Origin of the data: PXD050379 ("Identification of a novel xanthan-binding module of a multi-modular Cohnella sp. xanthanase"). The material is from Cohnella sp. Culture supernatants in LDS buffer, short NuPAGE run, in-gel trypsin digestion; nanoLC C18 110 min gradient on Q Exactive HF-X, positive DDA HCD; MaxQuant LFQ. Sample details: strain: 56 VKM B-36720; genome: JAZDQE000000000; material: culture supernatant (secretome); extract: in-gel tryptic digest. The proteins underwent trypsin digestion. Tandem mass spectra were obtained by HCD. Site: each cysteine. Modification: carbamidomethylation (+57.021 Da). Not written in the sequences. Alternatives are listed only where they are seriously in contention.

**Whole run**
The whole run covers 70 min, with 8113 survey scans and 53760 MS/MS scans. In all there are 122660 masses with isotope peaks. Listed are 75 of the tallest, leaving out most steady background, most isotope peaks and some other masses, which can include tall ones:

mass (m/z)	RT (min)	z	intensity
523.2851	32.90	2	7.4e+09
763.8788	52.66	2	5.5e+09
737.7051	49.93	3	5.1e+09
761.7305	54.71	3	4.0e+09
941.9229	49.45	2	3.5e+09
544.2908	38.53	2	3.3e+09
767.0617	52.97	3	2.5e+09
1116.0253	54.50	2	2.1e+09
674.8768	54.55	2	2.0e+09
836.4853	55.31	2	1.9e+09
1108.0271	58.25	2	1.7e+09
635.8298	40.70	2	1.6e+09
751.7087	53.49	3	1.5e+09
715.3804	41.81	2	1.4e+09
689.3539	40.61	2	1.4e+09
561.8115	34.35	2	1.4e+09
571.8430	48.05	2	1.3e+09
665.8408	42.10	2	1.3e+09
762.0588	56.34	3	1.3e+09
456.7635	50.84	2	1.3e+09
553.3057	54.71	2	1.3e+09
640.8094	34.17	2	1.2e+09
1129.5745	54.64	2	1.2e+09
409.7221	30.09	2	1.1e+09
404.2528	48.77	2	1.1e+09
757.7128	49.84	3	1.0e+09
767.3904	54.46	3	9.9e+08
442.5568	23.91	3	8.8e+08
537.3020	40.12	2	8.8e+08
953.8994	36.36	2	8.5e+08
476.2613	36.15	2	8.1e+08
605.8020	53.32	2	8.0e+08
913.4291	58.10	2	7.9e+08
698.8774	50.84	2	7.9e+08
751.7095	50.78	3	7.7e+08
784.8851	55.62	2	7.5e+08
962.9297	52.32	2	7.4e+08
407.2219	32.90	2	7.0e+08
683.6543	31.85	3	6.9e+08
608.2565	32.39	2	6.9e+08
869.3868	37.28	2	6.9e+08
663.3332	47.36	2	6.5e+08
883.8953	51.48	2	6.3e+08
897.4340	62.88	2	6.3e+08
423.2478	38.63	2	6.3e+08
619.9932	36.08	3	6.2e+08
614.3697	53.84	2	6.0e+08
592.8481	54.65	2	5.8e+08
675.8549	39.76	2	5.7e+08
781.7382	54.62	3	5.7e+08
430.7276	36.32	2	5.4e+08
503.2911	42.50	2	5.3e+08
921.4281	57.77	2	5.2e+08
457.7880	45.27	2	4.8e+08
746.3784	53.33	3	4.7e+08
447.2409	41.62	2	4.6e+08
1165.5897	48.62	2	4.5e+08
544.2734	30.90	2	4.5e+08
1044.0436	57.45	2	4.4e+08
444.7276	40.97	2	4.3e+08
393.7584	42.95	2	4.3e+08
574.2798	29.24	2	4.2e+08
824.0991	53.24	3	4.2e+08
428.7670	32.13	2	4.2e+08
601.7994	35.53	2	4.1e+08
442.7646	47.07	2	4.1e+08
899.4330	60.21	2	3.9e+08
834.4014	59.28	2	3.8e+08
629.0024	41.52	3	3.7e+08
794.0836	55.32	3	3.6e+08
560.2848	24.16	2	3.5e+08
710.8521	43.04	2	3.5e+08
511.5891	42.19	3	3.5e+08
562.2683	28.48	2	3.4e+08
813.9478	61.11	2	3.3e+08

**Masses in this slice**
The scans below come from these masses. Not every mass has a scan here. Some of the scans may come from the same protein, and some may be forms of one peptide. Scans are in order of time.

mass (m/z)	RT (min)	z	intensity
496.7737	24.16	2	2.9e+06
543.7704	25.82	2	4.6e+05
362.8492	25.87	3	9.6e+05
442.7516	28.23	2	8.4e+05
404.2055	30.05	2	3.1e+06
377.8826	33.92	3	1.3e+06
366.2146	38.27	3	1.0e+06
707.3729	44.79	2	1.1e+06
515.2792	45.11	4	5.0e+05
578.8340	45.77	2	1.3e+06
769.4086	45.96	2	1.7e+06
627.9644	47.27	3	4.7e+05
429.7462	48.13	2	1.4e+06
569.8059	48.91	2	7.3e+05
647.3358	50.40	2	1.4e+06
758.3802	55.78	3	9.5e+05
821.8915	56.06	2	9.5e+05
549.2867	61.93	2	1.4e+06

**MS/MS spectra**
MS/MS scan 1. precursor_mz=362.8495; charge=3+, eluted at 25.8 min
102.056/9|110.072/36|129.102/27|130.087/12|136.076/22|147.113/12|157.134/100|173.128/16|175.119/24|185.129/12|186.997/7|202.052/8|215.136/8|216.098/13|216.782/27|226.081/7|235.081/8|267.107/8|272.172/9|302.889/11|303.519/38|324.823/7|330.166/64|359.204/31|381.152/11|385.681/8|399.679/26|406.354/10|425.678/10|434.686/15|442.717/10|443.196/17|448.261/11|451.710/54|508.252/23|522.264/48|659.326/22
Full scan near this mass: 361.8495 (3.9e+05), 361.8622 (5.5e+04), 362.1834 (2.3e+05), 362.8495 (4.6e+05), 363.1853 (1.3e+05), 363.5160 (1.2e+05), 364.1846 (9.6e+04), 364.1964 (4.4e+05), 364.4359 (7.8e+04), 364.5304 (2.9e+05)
ID: AINEHYSPR
Probability correct: 0.99
Protein: Glycine--tRNA ligase beta subunit (glyS, A0ABT6TID9, Cohnella hashimotonis)
Fragment annotation:
y1 175.119
y2 272.172
y3 359.204
y4 522.264
y5 659.326
y5(2+) 330.166
y7(2+) 451.710
y8(2+) 508.252
b2 185.129
y6-H2O(2+) 385.681
y7-NH3(2+) 443.196
b7-NH3(2+) 399.679
a2 157.134
int. EH 267.107
int. NEH 381.152
imm E 102.056
imm H 110.072
imm Y 136.076

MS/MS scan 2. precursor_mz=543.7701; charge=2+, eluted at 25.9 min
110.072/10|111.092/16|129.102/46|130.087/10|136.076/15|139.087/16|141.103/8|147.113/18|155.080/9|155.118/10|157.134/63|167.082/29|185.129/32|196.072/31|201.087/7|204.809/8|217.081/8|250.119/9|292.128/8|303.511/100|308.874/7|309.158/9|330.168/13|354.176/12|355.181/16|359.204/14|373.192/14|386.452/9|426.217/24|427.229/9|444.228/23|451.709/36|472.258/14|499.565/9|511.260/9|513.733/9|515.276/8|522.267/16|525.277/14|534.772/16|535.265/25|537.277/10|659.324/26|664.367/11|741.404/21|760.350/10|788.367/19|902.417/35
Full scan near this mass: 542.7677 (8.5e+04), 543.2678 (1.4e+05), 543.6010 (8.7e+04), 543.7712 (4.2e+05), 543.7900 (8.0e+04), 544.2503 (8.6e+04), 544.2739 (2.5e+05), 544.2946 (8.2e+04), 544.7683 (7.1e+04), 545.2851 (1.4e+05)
The same neutral mass as scan 1, at another charge and at about the same time. The peaks in common include that scan's b2, y3, y4, y5, y5(2+) and y7(2+).
ID: AINEHYSPR
Probability correct: 0.99
Protein: Glycine--tRNA ligase beta subunit (glyS, A0ABT6TID9, Cohnella hashimotonis)
Fragment annotation:
y3 359.204
y4 522.267
y5 659.324
y5(2+) 330.168
y6 788.367
y7 902.417
y7(2+) 451.709
b2 185.129
a2 157.134
imm H 110.072
imm Y 136.076

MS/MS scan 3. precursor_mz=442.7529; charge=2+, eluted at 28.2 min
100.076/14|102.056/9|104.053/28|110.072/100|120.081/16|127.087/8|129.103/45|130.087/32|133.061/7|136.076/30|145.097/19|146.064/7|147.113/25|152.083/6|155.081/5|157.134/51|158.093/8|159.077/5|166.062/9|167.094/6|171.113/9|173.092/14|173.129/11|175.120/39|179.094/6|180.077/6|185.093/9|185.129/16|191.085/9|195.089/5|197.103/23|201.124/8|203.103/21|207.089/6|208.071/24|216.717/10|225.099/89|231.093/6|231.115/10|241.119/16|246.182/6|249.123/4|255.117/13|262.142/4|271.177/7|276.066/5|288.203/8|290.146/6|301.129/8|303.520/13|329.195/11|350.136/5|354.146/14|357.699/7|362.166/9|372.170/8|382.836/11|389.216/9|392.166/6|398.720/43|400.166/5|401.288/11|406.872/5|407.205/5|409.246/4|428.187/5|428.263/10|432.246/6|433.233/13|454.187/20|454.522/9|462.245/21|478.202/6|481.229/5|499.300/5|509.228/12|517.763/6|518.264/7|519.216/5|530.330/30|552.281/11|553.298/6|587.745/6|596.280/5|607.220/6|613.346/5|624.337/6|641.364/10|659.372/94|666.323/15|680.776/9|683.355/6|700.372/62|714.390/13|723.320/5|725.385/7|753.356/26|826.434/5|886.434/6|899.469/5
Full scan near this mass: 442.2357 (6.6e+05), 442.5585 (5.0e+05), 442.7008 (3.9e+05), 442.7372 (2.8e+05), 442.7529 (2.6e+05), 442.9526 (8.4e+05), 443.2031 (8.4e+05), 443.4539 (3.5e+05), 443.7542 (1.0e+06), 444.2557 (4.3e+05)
ID: AISNAVGPR
Probability correct: 0.90
Protein: Futalosine hydrolase (mqnB, A0A3D9KFV5, Cohnella phaseoli)
Fragment annotation:
y1 175.120
y3 329.195
y4 428.263
y5 499.300
y6 613.346
y7 700.372
b2 185.129
y1-NH3 158.093
y7-NH3 683.355
y8-NH3(2+) 398.720
a2 157.134

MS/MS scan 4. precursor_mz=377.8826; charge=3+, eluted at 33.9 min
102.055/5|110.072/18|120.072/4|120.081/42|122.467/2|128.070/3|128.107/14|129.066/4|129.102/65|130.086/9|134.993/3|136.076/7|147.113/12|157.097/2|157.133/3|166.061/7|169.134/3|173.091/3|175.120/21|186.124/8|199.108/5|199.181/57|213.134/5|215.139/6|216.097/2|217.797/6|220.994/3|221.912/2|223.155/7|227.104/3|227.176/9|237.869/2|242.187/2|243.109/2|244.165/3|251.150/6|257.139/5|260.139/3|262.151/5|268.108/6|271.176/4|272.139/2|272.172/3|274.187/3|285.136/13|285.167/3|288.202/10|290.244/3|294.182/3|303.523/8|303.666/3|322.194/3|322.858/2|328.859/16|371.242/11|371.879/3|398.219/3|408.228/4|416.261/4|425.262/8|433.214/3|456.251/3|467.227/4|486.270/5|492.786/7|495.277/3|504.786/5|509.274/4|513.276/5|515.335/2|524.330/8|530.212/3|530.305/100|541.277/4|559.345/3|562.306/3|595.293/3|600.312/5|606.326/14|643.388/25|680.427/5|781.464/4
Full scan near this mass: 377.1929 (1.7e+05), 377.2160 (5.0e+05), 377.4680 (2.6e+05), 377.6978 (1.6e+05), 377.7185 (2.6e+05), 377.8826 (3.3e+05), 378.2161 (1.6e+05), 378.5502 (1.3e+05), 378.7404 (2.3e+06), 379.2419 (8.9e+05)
ID: FHIKPTNFK
Probability correct: 0.99
Protein: Class I SAM-dependent methyltransferase (KB449_11400, A0ABT6TFF1, Cohnella hashimotonis)
Fragment annotation:
y1 147.113
y2 294.182
y3 408.228
y4 509.274
y5 606.326
y5(2+) 303.666
y8(2+) 492.786
y8(3+) 328.859
b2 285.136
b3 398.219
y1-H2O 129.102
y1-NH3 130.086
a2 257.139
prec-H2O(3+) 371.879
imm H 110.072
imm F 120.081

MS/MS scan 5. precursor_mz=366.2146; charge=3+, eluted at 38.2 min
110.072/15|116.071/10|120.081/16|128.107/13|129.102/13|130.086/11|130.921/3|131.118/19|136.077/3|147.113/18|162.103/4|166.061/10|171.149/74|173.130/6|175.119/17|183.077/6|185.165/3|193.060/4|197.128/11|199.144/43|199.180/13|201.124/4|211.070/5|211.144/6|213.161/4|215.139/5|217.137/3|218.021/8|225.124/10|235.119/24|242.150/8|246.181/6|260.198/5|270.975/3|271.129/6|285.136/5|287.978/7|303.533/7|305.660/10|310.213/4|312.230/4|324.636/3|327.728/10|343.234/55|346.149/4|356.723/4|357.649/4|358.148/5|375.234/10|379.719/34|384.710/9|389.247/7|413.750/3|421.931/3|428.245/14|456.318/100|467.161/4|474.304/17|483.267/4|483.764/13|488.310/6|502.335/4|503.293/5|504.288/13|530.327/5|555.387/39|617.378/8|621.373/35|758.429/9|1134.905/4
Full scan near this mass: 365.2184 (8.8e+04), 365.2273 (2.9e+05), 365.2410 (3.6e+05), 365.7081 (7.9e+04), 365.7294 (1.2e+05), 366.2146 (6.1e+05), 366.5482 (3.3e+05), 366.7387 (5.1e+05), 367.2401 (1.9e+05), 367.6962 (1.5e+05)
ID: LQPHFVTVR
Probability correct: 0.99
Protein: Glycine--tRNA ligase beta subunit (glyS, A0ABT6TID9, Cohnella hashimotonis)
Fragment annotation:
y1 175.119
y3 375.234
y4 474.304
y5 621.373
y6 758.429
y6(2+) 379.719
y7(2+) 428.245
b2 242.150
y8-H2O(2+) 483.267
y8-NH3(2+) 483.764
b2-NH3 225.124
imm H 110.072
imm F 120.081

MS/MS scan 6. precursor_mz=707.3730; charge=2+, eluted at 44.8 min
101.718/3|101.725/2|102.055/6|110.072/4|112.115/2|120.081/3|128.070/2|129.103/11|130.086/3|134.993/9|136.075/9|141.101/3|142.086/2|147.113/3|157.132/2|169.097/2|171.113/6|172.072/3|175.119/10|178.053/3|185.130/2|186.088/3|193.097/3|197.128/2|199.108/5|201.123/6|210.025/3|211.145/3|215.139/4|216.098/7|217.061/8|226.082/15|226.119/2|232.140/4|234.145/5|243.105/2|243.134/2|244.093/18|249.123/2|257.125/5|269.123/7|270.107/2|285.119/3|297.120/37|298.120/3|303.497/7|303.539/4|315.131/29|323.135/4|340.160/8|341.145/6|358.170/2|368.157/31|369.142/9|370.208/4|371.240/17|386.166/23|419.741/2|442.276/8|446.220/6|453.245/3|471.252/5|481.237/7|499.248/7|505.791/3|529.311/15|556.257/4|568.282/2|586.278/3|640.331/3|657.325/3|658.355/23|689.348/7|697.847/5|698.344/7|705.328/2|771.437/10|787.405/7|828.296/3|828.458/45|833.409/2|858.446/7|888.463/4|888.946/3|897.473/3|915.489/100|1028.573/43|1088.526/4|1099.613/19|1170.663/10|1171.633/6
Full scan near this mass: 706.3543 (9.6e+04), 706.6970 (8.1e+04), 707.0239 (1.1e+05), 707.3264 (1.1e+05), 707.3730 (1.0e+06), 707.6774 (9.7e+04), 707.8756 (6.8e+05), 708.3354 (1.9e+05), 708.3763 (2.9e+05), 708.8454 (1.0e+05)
ID: ENAALSGLESAPVR
Probability correct: 0.99
Protein: Class I SAM-dependent methyltransferase (KB449_11400, A0ABT6TFF1, Cohnella hashimotonis)
Fragment annotation:
y1 175.119
y3 371.240
y4 442.276
y5 529.311
y6 658.355
y7 771.437
y8 828.458
y9 915.489
y10 1028.573
y11 1099.613
b2 244.093
b3 315.131
b4 386.166
b5 499.248
b6 586.278
y9-H2O 897.473
b2-H2O 226.082
b3-H2O 297.120
b4-H2O 368.157
b4-NH3 369.142
b5-H2O 481.237
a1 102.055
a2 216.098
a4 358.170
int. AP-CO 141.101
int. AL-CO 157.132
int. AP 169.097
int. GL 171.113
int. AL 185.130
int. NA 186.088
int. PV 197.128
int. LS 201.123
int. LE-CO 215.139
int. LE 243.134
int. NAA 257.125
int. NAAL 370.208

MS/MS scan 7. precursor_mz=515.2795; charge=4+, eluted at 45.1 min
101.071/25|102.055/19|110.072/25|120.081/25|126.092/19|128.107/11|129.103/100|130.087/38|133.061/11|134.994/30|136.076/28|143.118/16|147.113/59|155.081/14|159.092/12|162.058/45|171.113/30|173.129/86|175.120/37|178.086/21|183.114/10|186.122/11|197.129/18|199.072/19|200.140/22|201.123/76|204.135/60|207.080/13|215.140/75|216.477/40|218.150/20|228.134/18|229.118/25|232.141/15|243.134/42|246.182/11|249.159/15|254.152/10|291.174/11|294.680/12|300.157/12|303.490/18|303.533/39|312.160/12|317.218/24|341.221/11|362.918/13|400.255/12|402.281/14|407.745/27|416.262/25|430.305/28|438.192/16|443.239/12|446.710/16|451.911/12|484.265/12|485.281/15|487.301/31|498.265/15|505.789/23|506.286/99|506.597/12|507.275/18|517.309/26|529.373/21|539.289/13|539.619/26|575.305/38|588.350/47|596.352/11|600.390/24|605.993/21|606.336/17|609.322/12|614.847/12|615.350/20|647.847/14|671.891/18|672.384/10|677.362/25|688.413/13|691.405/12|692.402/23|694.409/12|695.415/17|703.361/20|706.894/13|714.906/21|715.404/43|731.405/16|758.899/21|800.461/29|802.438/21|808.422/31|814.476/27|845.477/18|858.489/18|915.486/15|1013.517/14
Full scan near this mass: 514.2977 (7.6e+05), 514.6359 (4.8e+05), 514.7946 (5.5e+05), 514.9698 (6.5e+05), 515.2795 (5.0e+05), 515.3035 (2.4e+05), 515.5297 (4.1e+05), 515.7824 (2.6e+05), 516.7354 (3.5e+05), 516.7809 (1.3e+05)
ID: LESIVYHEELGTVADKVR
Probability correct: 0.99
Protein: Glycine--tRNA ligase beta subunit (glyS, A0ABT6TID9, Cohnella hashimotonis)
Fragment annotation:
y1 175.120
y3 402.281
y4 517.309
y5 588.350
y5(2+) 294.680
y8 845.477
y12(2+) 677.362
y12(3+) 451.911
y13(2+) 758.899
y14(2+) 808.422
y14(3+) 539.289
y16(3+) 605.993
b2 243.134
b3-H2O 312.160
a2 215.140
imm E 102.055
imm H 110.072
imm Y 136.076
y14(3+)+i 539.619

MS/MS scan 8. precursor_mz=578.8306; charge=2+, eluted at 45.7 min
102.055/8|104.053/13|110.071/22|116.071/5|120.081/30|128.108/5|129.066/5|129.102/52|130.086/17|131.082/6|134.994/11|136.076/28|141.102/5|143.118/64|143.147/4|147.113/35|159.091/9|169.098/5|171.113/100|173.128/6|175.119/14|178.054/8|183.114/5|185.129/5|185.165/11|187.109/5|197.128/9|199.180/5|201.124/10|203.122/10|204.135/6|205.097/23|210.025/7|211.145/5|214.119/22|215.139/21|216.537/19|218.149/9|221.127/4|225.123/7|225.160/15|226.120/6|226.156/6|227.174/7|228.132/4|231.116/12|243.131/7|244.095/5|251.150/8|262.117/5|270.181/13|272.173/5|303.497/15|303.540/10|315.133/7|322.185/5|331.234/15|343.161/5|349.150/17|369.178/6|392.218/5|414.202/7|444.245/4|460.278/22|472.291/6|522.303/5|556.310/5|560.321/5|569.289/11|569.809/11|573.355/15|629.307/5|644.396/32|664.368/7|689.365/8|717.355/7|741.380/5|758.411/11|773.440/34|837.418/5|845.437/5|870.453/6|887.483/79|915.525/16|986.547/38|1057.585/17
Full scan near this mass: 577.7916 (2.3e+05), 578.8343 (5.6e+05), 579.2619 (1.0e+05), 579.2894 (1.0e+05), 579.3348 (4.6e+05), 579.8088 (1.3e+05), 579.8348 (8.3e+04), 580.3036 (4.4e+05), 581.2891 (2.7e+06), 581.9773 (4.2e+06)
ID: VAVNEAIELAK
Probability correct: 0.99
Protein: Transcription antitermination protein NusB (nusB, A0ABT6TEV4, Cohnella hashimotonis)
Fragment annotation:
y1 147.113
y2 218.149
y3 331.234
y4 460.278
y5 573.355
y6 644.396
y7 773.440
y8 887.483
y8(2+) 444.245
y9 986.547
y10 1057.585
b2 171.113
b3 270.181
y1-H2O 129.102
y1-NH3 130.086
y2-NH3 201.124
y8-NH3 870.453
a2 143.118
int. AI 185.129
int. VN 214.119
int. VNE 343.161
imm E 102.055

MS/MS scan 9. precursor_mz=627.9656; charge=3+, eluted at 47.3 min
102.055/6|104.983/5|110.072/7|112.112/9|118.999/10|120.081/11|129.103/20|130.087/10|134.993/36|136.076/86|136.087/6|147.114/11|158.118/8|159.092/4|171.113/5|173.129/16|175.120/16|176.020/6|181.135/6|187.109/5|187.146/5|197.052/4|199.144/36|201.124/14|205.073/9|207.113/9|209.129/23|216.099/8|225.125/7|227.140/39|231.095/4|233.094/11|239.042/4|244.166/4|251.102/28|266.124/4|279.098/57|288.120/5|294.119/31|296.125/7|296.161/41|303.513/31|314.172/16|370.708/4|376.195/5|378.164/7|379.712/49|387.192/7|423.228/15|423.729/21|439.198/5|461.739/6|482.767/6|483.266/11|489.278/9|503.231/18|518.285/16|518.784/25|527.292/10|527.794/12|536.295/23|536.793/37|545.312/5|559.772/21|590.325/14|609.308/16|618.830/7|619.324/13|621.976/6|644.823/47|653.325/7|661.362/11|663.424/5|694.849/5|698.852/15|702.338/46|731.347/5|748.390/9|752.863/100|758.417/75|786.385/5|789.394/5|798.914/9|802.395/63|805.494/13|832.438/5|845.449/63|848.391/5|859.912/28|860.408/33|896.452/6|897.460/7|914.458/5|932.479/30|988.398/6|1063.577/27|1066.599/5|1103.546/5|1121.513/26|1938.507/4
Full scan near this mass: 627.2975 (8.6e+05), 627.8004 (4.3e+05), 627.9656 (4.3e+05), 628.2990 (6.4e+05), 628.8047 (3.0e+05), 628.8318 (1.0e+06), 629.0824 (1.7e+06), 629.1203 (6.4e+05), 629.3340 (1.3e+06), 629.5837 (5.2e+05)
ID: YDVTDAVLGAGCDDVRR
Probability correct: 0.99
Protein: Glycine--tRNA ligase beta subunit (glyS, A0ABT6TID9, Cohnella hashimotonis)
Fragment annotation:
y1 175.120
y4 545.312
y7(2+) 439.198
y9(2+) 503.231
y10(2+) 559.772
y11(2+) 609.308
y12(2+) 644.823
y13(2+) 702.338
y14(2+) 752.863
y15(2+) 802.395
y16(2+) 859.912
b2 279.098
b3 378.164
a2 251.102
int. TDA 288.120
imm Y 136.076
y16(2+)+i 860.408

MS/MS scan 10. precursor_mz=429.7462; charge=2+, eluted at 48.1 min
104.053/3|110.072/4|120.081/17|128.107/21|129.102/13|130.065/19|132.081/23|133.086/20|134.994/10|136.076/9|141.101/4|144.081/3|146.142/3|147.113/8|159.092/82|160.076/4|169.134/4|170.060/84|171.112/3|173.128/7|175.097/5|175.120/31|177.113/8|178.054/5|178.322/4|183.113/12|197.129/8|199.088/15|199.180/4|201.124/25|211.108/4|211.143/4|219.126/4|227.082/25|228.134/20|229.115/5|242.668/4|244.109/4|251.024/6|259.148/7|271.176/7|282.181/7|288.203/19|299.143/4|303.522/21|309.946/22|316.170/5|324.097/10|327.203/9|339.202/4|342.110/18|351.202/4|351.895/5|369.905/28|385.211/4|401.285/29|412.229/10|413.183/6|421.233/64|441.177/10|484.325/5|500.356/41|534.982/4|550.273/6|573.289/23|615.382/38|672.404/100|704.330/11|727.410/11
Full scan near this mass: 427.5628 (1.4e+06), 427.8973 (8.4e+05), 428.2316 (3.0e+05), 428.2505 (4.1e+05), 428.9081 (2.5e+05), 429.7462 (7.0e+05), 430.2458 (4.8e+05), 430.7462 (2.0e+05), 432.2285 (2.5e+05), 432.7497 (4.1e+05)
ID: WGDVILR
Probability correct: 0.99
Protein: Class I SAM-dependent methyltransferase (KB449_11400, A0ABT6TFF1, Cohnella hashimotonis)
Fragment annotation:
y1 175.120
y2 288.203
y3 401.285
y4 500.356
y5 615.382
y6 672.404
b2 244.109
y2-NH3 271.176
prec-NH3(2+) 421.233
int. GDVI 385.211
imm W 159.092

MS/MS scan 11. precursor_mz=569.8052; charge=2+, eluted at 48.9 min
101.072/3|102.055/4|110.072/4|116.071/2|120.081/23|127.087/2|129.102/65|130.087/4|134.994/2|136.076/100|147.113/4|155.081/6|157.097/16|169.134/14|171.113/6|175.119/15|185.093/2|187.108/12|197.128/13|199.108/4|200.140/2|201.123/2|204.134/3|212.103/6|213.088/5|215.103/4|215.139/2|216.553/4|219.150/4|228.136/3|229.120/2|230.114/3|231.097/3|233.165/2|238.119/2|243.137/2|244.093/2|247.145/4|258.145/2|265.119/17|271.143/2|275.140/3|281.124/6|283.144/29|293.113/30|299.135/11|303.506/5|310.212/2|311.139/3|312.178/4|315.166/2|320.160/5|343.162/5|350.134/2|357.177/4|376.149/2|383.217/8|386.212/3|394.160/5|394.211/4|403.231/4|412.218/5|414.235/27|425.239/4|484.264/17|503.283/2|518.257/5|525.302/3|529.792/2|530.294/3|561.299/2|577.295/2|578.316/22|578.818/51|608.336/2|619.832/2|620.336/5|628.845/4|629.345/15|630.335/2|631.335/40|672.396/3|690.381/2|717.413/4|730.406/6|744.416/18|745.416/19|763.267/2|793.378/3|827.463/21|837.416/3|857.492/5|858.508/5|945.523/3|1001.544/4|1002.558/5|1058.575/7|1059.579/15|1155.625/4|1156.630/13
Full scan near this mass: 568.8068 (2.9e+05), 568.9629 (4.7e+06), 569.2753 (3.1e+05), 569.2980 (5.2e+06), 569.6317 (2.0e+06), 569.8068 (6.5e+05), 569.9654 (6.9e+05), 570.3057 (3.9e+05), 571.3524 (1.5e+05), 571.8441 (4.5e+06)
ID: YFPVLDAQGK at M+1
Probability correct: 0.99
Protein: Glycine--tRNA ligase beta subunit (glyS, A0ABT6TID9, Cohnella hashimotonis)
Fragment annotation:
y1 147.113
y2 204.134
y4 403.231
y5 518.257
y6 631.335
y7 730.406
y8 827.463
y8(2+) 414.235
b2 311.139
y1-H2O 129.102
y1-NH3 130.087
y2-NH3 187.108
y3-NH3 315.166
a2 283.144
int. PVL 310.212
int. PVLD 425.239
imm Q 101.072
imm F 120.081
imm Y 136.076

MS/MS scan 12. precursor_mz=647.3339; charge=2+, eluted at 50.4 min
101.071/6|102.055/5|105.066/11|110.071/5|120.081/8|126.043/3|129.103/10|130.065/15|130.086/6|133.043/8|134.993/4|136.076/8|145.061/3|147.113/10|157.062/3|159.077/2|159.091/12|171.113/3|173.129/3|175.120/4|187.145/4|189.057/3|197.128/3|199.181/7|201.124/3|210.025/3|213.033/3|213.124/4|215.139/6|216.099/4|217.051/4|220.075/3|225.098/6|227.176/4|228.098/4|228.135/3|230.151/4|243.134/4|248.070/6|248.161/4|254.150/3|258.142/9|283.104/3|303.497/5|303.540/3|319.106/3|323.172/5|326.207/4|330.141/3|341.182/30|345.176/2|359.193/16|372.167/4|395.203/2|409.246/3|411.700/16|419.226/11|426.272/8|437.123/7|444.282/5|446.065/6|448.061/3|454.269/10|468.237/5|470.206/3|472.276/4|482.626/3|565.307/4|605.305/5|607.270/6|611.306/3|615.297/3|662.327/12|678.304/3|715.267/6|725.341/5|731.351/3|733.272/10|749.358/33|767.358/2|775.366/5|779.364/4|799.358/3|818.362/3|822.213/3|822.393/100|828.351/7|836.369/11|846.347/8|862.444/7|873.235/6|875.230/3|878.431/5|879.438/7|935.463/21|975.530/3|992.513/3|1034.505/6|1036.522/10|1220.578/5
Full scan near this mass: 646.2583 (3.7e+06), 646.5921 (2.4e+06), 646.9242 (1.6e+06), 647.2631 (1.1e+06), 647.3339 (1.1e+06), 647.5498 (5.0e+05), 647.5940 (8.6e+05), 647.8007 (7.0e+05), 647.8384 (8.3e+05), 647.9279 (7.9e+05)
ID: SGLTLPCGIYGR
Probability correct: 0.99
Protein: Class I SAM-dependent methyltransferase (KB449_11400, A0ABT6TFF1, Cohnella hashimotonis)
Fragment annotation:
y1 175.120
y3 395.203
y5 565.307
y6 725.341
y7 822.393
y7(2+) 411.700
y8 935.463
y8(2+) 468.237
y9 1036.522
b2 145.061
b3 258.142
b4 359.193
b5 472.276
b4-H2O 341.182
b5-H2O 454.269
a3 230.151
a5 444.282
imm C(cam) 133.043
imm Y 136.076

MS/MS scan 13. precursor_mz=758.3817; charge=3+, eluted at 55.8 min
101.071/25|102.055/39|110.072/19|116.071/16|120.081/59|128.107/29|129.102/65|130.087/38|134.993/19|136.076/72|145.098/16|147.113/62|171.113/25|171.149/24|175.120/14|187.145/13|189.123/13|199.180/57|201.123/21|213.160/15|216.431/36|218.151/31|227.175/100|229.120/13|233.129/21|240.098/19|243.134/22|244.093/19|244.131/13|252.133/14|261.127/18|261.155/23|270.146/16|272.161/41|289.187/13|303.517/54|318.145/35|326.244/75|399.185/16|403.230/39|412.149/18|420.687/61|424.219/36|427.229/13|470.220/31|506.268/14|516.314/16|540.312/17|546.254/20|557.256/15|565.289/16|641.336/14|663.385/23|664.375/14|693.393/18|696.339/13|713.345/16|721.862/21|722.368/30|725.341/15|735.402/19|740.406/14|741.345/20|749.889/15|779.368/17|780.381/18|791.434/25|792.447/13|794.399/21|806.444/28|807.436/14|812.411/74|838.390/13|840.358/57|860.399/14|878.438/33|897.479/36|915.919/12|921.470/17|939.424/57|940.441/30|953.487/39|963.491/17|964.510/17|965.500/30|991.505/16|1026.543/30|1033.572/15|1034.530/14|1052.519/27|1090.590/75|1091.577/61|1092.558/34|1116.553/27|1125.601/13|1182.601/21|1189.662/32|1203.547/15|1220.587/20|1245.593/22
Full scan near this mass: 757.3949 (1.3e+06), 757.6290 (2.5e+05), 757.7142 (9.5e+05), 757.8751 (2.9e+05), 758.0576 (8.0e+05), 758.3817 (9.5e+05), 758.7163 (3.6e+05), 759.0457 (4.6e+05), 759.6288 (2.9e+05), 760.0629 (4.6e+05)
ID: no confident match

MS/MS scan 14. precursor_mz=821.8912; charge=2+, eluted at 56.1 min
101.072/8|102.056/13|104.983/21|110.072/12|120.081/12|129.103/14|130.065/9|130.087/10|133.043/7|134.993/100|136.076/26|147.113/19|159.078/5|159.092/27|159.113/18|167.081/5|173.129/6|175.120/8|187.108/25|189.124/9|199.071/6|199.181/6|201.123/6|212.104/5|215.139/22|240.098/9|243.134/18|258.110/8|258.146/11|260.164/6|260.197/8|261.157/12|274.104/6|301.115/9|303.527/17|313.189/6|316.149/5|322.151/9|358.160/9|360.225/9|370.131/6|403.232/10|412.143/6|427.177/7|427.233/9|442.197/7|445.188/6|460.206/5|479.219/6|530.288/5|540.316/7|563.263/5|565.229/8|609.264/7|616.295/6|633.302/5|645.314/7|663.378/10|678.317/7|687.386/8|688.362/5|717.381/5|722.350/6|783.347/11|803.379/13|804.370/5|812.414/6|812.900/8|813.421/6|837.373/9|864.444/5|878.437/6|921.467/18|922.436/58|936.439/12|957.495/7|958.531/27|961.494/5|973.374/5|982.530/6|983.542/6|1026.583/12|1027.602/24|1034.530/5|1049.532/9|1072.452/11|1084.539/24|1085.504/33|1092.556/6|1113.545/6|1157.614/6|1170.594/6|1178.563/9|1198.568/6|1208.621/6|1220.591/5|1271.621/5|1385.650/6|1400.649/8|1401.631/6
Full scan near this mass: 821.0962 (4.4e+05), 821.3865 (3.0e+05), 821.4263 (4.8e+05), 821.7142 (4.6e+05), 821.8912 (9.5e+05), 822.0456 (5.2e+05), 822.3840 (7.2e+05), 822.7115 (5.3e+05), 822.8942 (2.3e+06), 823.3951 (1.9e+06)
ID: LEDSLYPFLEECK
Probability correct: 0.99
Protein: Class I SAM-dependent methyltransferase (KB449_11400, A0ABT6TFF1, Cohnella hashimotonis)
Fragment annotation:
y1 147.113
y4 565.229
y5 678.317
y7 922.436
y8 1085.504
y9 1198.568
y11 1400.649
b2 243.134
b3 358.160
b4 445.188
y1-H2O 129.103
y1-NH3 130.087
b4-H2O 427.177
a2 215.139
int. DSL 316.149
int. PFLEE 616.295
imm E 102.056
imm F 120.081
imm C(cam) 133.043
imm Y 136.076

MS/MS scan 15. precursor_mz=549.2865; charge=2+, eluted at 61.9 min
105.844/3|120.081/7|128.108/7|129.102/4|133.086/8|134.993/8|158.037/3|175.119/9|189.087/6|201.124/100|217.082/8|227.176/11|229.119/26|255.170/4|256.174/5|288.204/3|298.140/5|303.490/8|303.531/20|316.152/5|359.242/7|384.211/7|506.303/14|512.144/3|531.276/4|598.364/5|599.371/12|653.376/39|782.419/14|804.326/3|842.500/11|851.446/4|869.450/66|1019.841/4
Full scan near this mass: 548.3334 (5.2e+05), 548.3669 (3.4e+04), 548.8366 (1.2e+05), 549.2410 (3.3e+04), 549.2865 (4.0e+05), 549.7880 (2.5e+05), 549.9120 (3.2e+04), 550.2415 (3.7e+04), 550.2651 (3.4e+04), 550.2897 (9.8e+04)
ID: DLSEFFALR
Probability correct: 0.99
Protein: Glycine--tRNA ligase beta subunit (glyS, A0ABT6TID9, Cohnella hashimotonis)
Fragment annotation:
y1 175.119
y2 288.204
y3 359.242
y4 506.303
y5 653.376
y6 782.419
y7 869.450
b2 229.119
b3 316.152
y7-H2O 851.446
b3-H2O 298.140
a2 201.124
int. SE-CO 189.087
int. SE 217.082
imm F 120.081

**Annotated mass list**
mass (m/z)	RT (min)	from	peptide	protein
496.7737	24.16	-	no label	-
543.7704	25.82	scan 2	AINEHYSPR	glyS
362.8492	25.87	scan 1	AINEHYSPR	glyS
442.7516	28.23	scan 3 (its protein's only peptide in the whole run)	AISNAVGPR	mqnB (rests on one peptide)
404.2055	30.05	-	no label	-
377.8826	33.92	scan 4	FHIKPTNFK	Class I SAM-dependent methyltransferase (A0ABT6TFF1)
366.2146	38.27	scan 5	LQPHFVTVR	glyS
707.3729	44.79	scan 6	ENAALSGLESAPVR	Class I SAM-dependent methyltransferase (A0ABT6TFF1)
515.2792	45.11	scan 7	LESIVYHEELGTVADKVR	glyS
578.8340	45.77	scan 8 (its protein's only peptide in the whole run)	VAVNEAIELAK	nusB (rests on one peptide)
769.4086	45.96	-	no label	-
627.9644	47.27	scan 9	YDVTDAVLGAGCDDVRR	glyS
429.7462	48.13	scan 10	WGDVILR	Class I SAM-dependent methyltransferase (A0ABT6TFF1)
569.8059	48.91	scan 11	YFPVLDAQGK at M+1	glyS
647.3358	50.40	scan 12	SGLTLPCGIYGR	Class I SAM-dependent methyltransferase (A0ABT6TFF1)
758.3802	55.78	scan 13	no label	-
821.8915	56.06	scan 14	LEDSLYPFLEECK	Class I SAM-dependent methyltransferase (A0ABT6TFF1)
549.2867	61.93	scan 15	DLSEFFALR	glyS

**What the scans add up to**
- Scans 1, 2, 5, 7, 9, 11 and 15: 6 peptides of Glycine--tRNA ligase beta subunit (glyS, A0ABT6TID9, Cohnella hashimotonis). These scans cover residues 284-302, 346-363, 429-437, 527-535 and 547-563 of its 695 residues.
- Scans 4, 6, 10, 12 and 14: 5 peptides of Class I SAM-dependent methyltransferase (KB449_11400, A0ABT6TFF1, Cohnella hashimotonis). These scans cover residues 24-30, 83-91, 155-168, 209-221 and 273-284 of its 289 residues.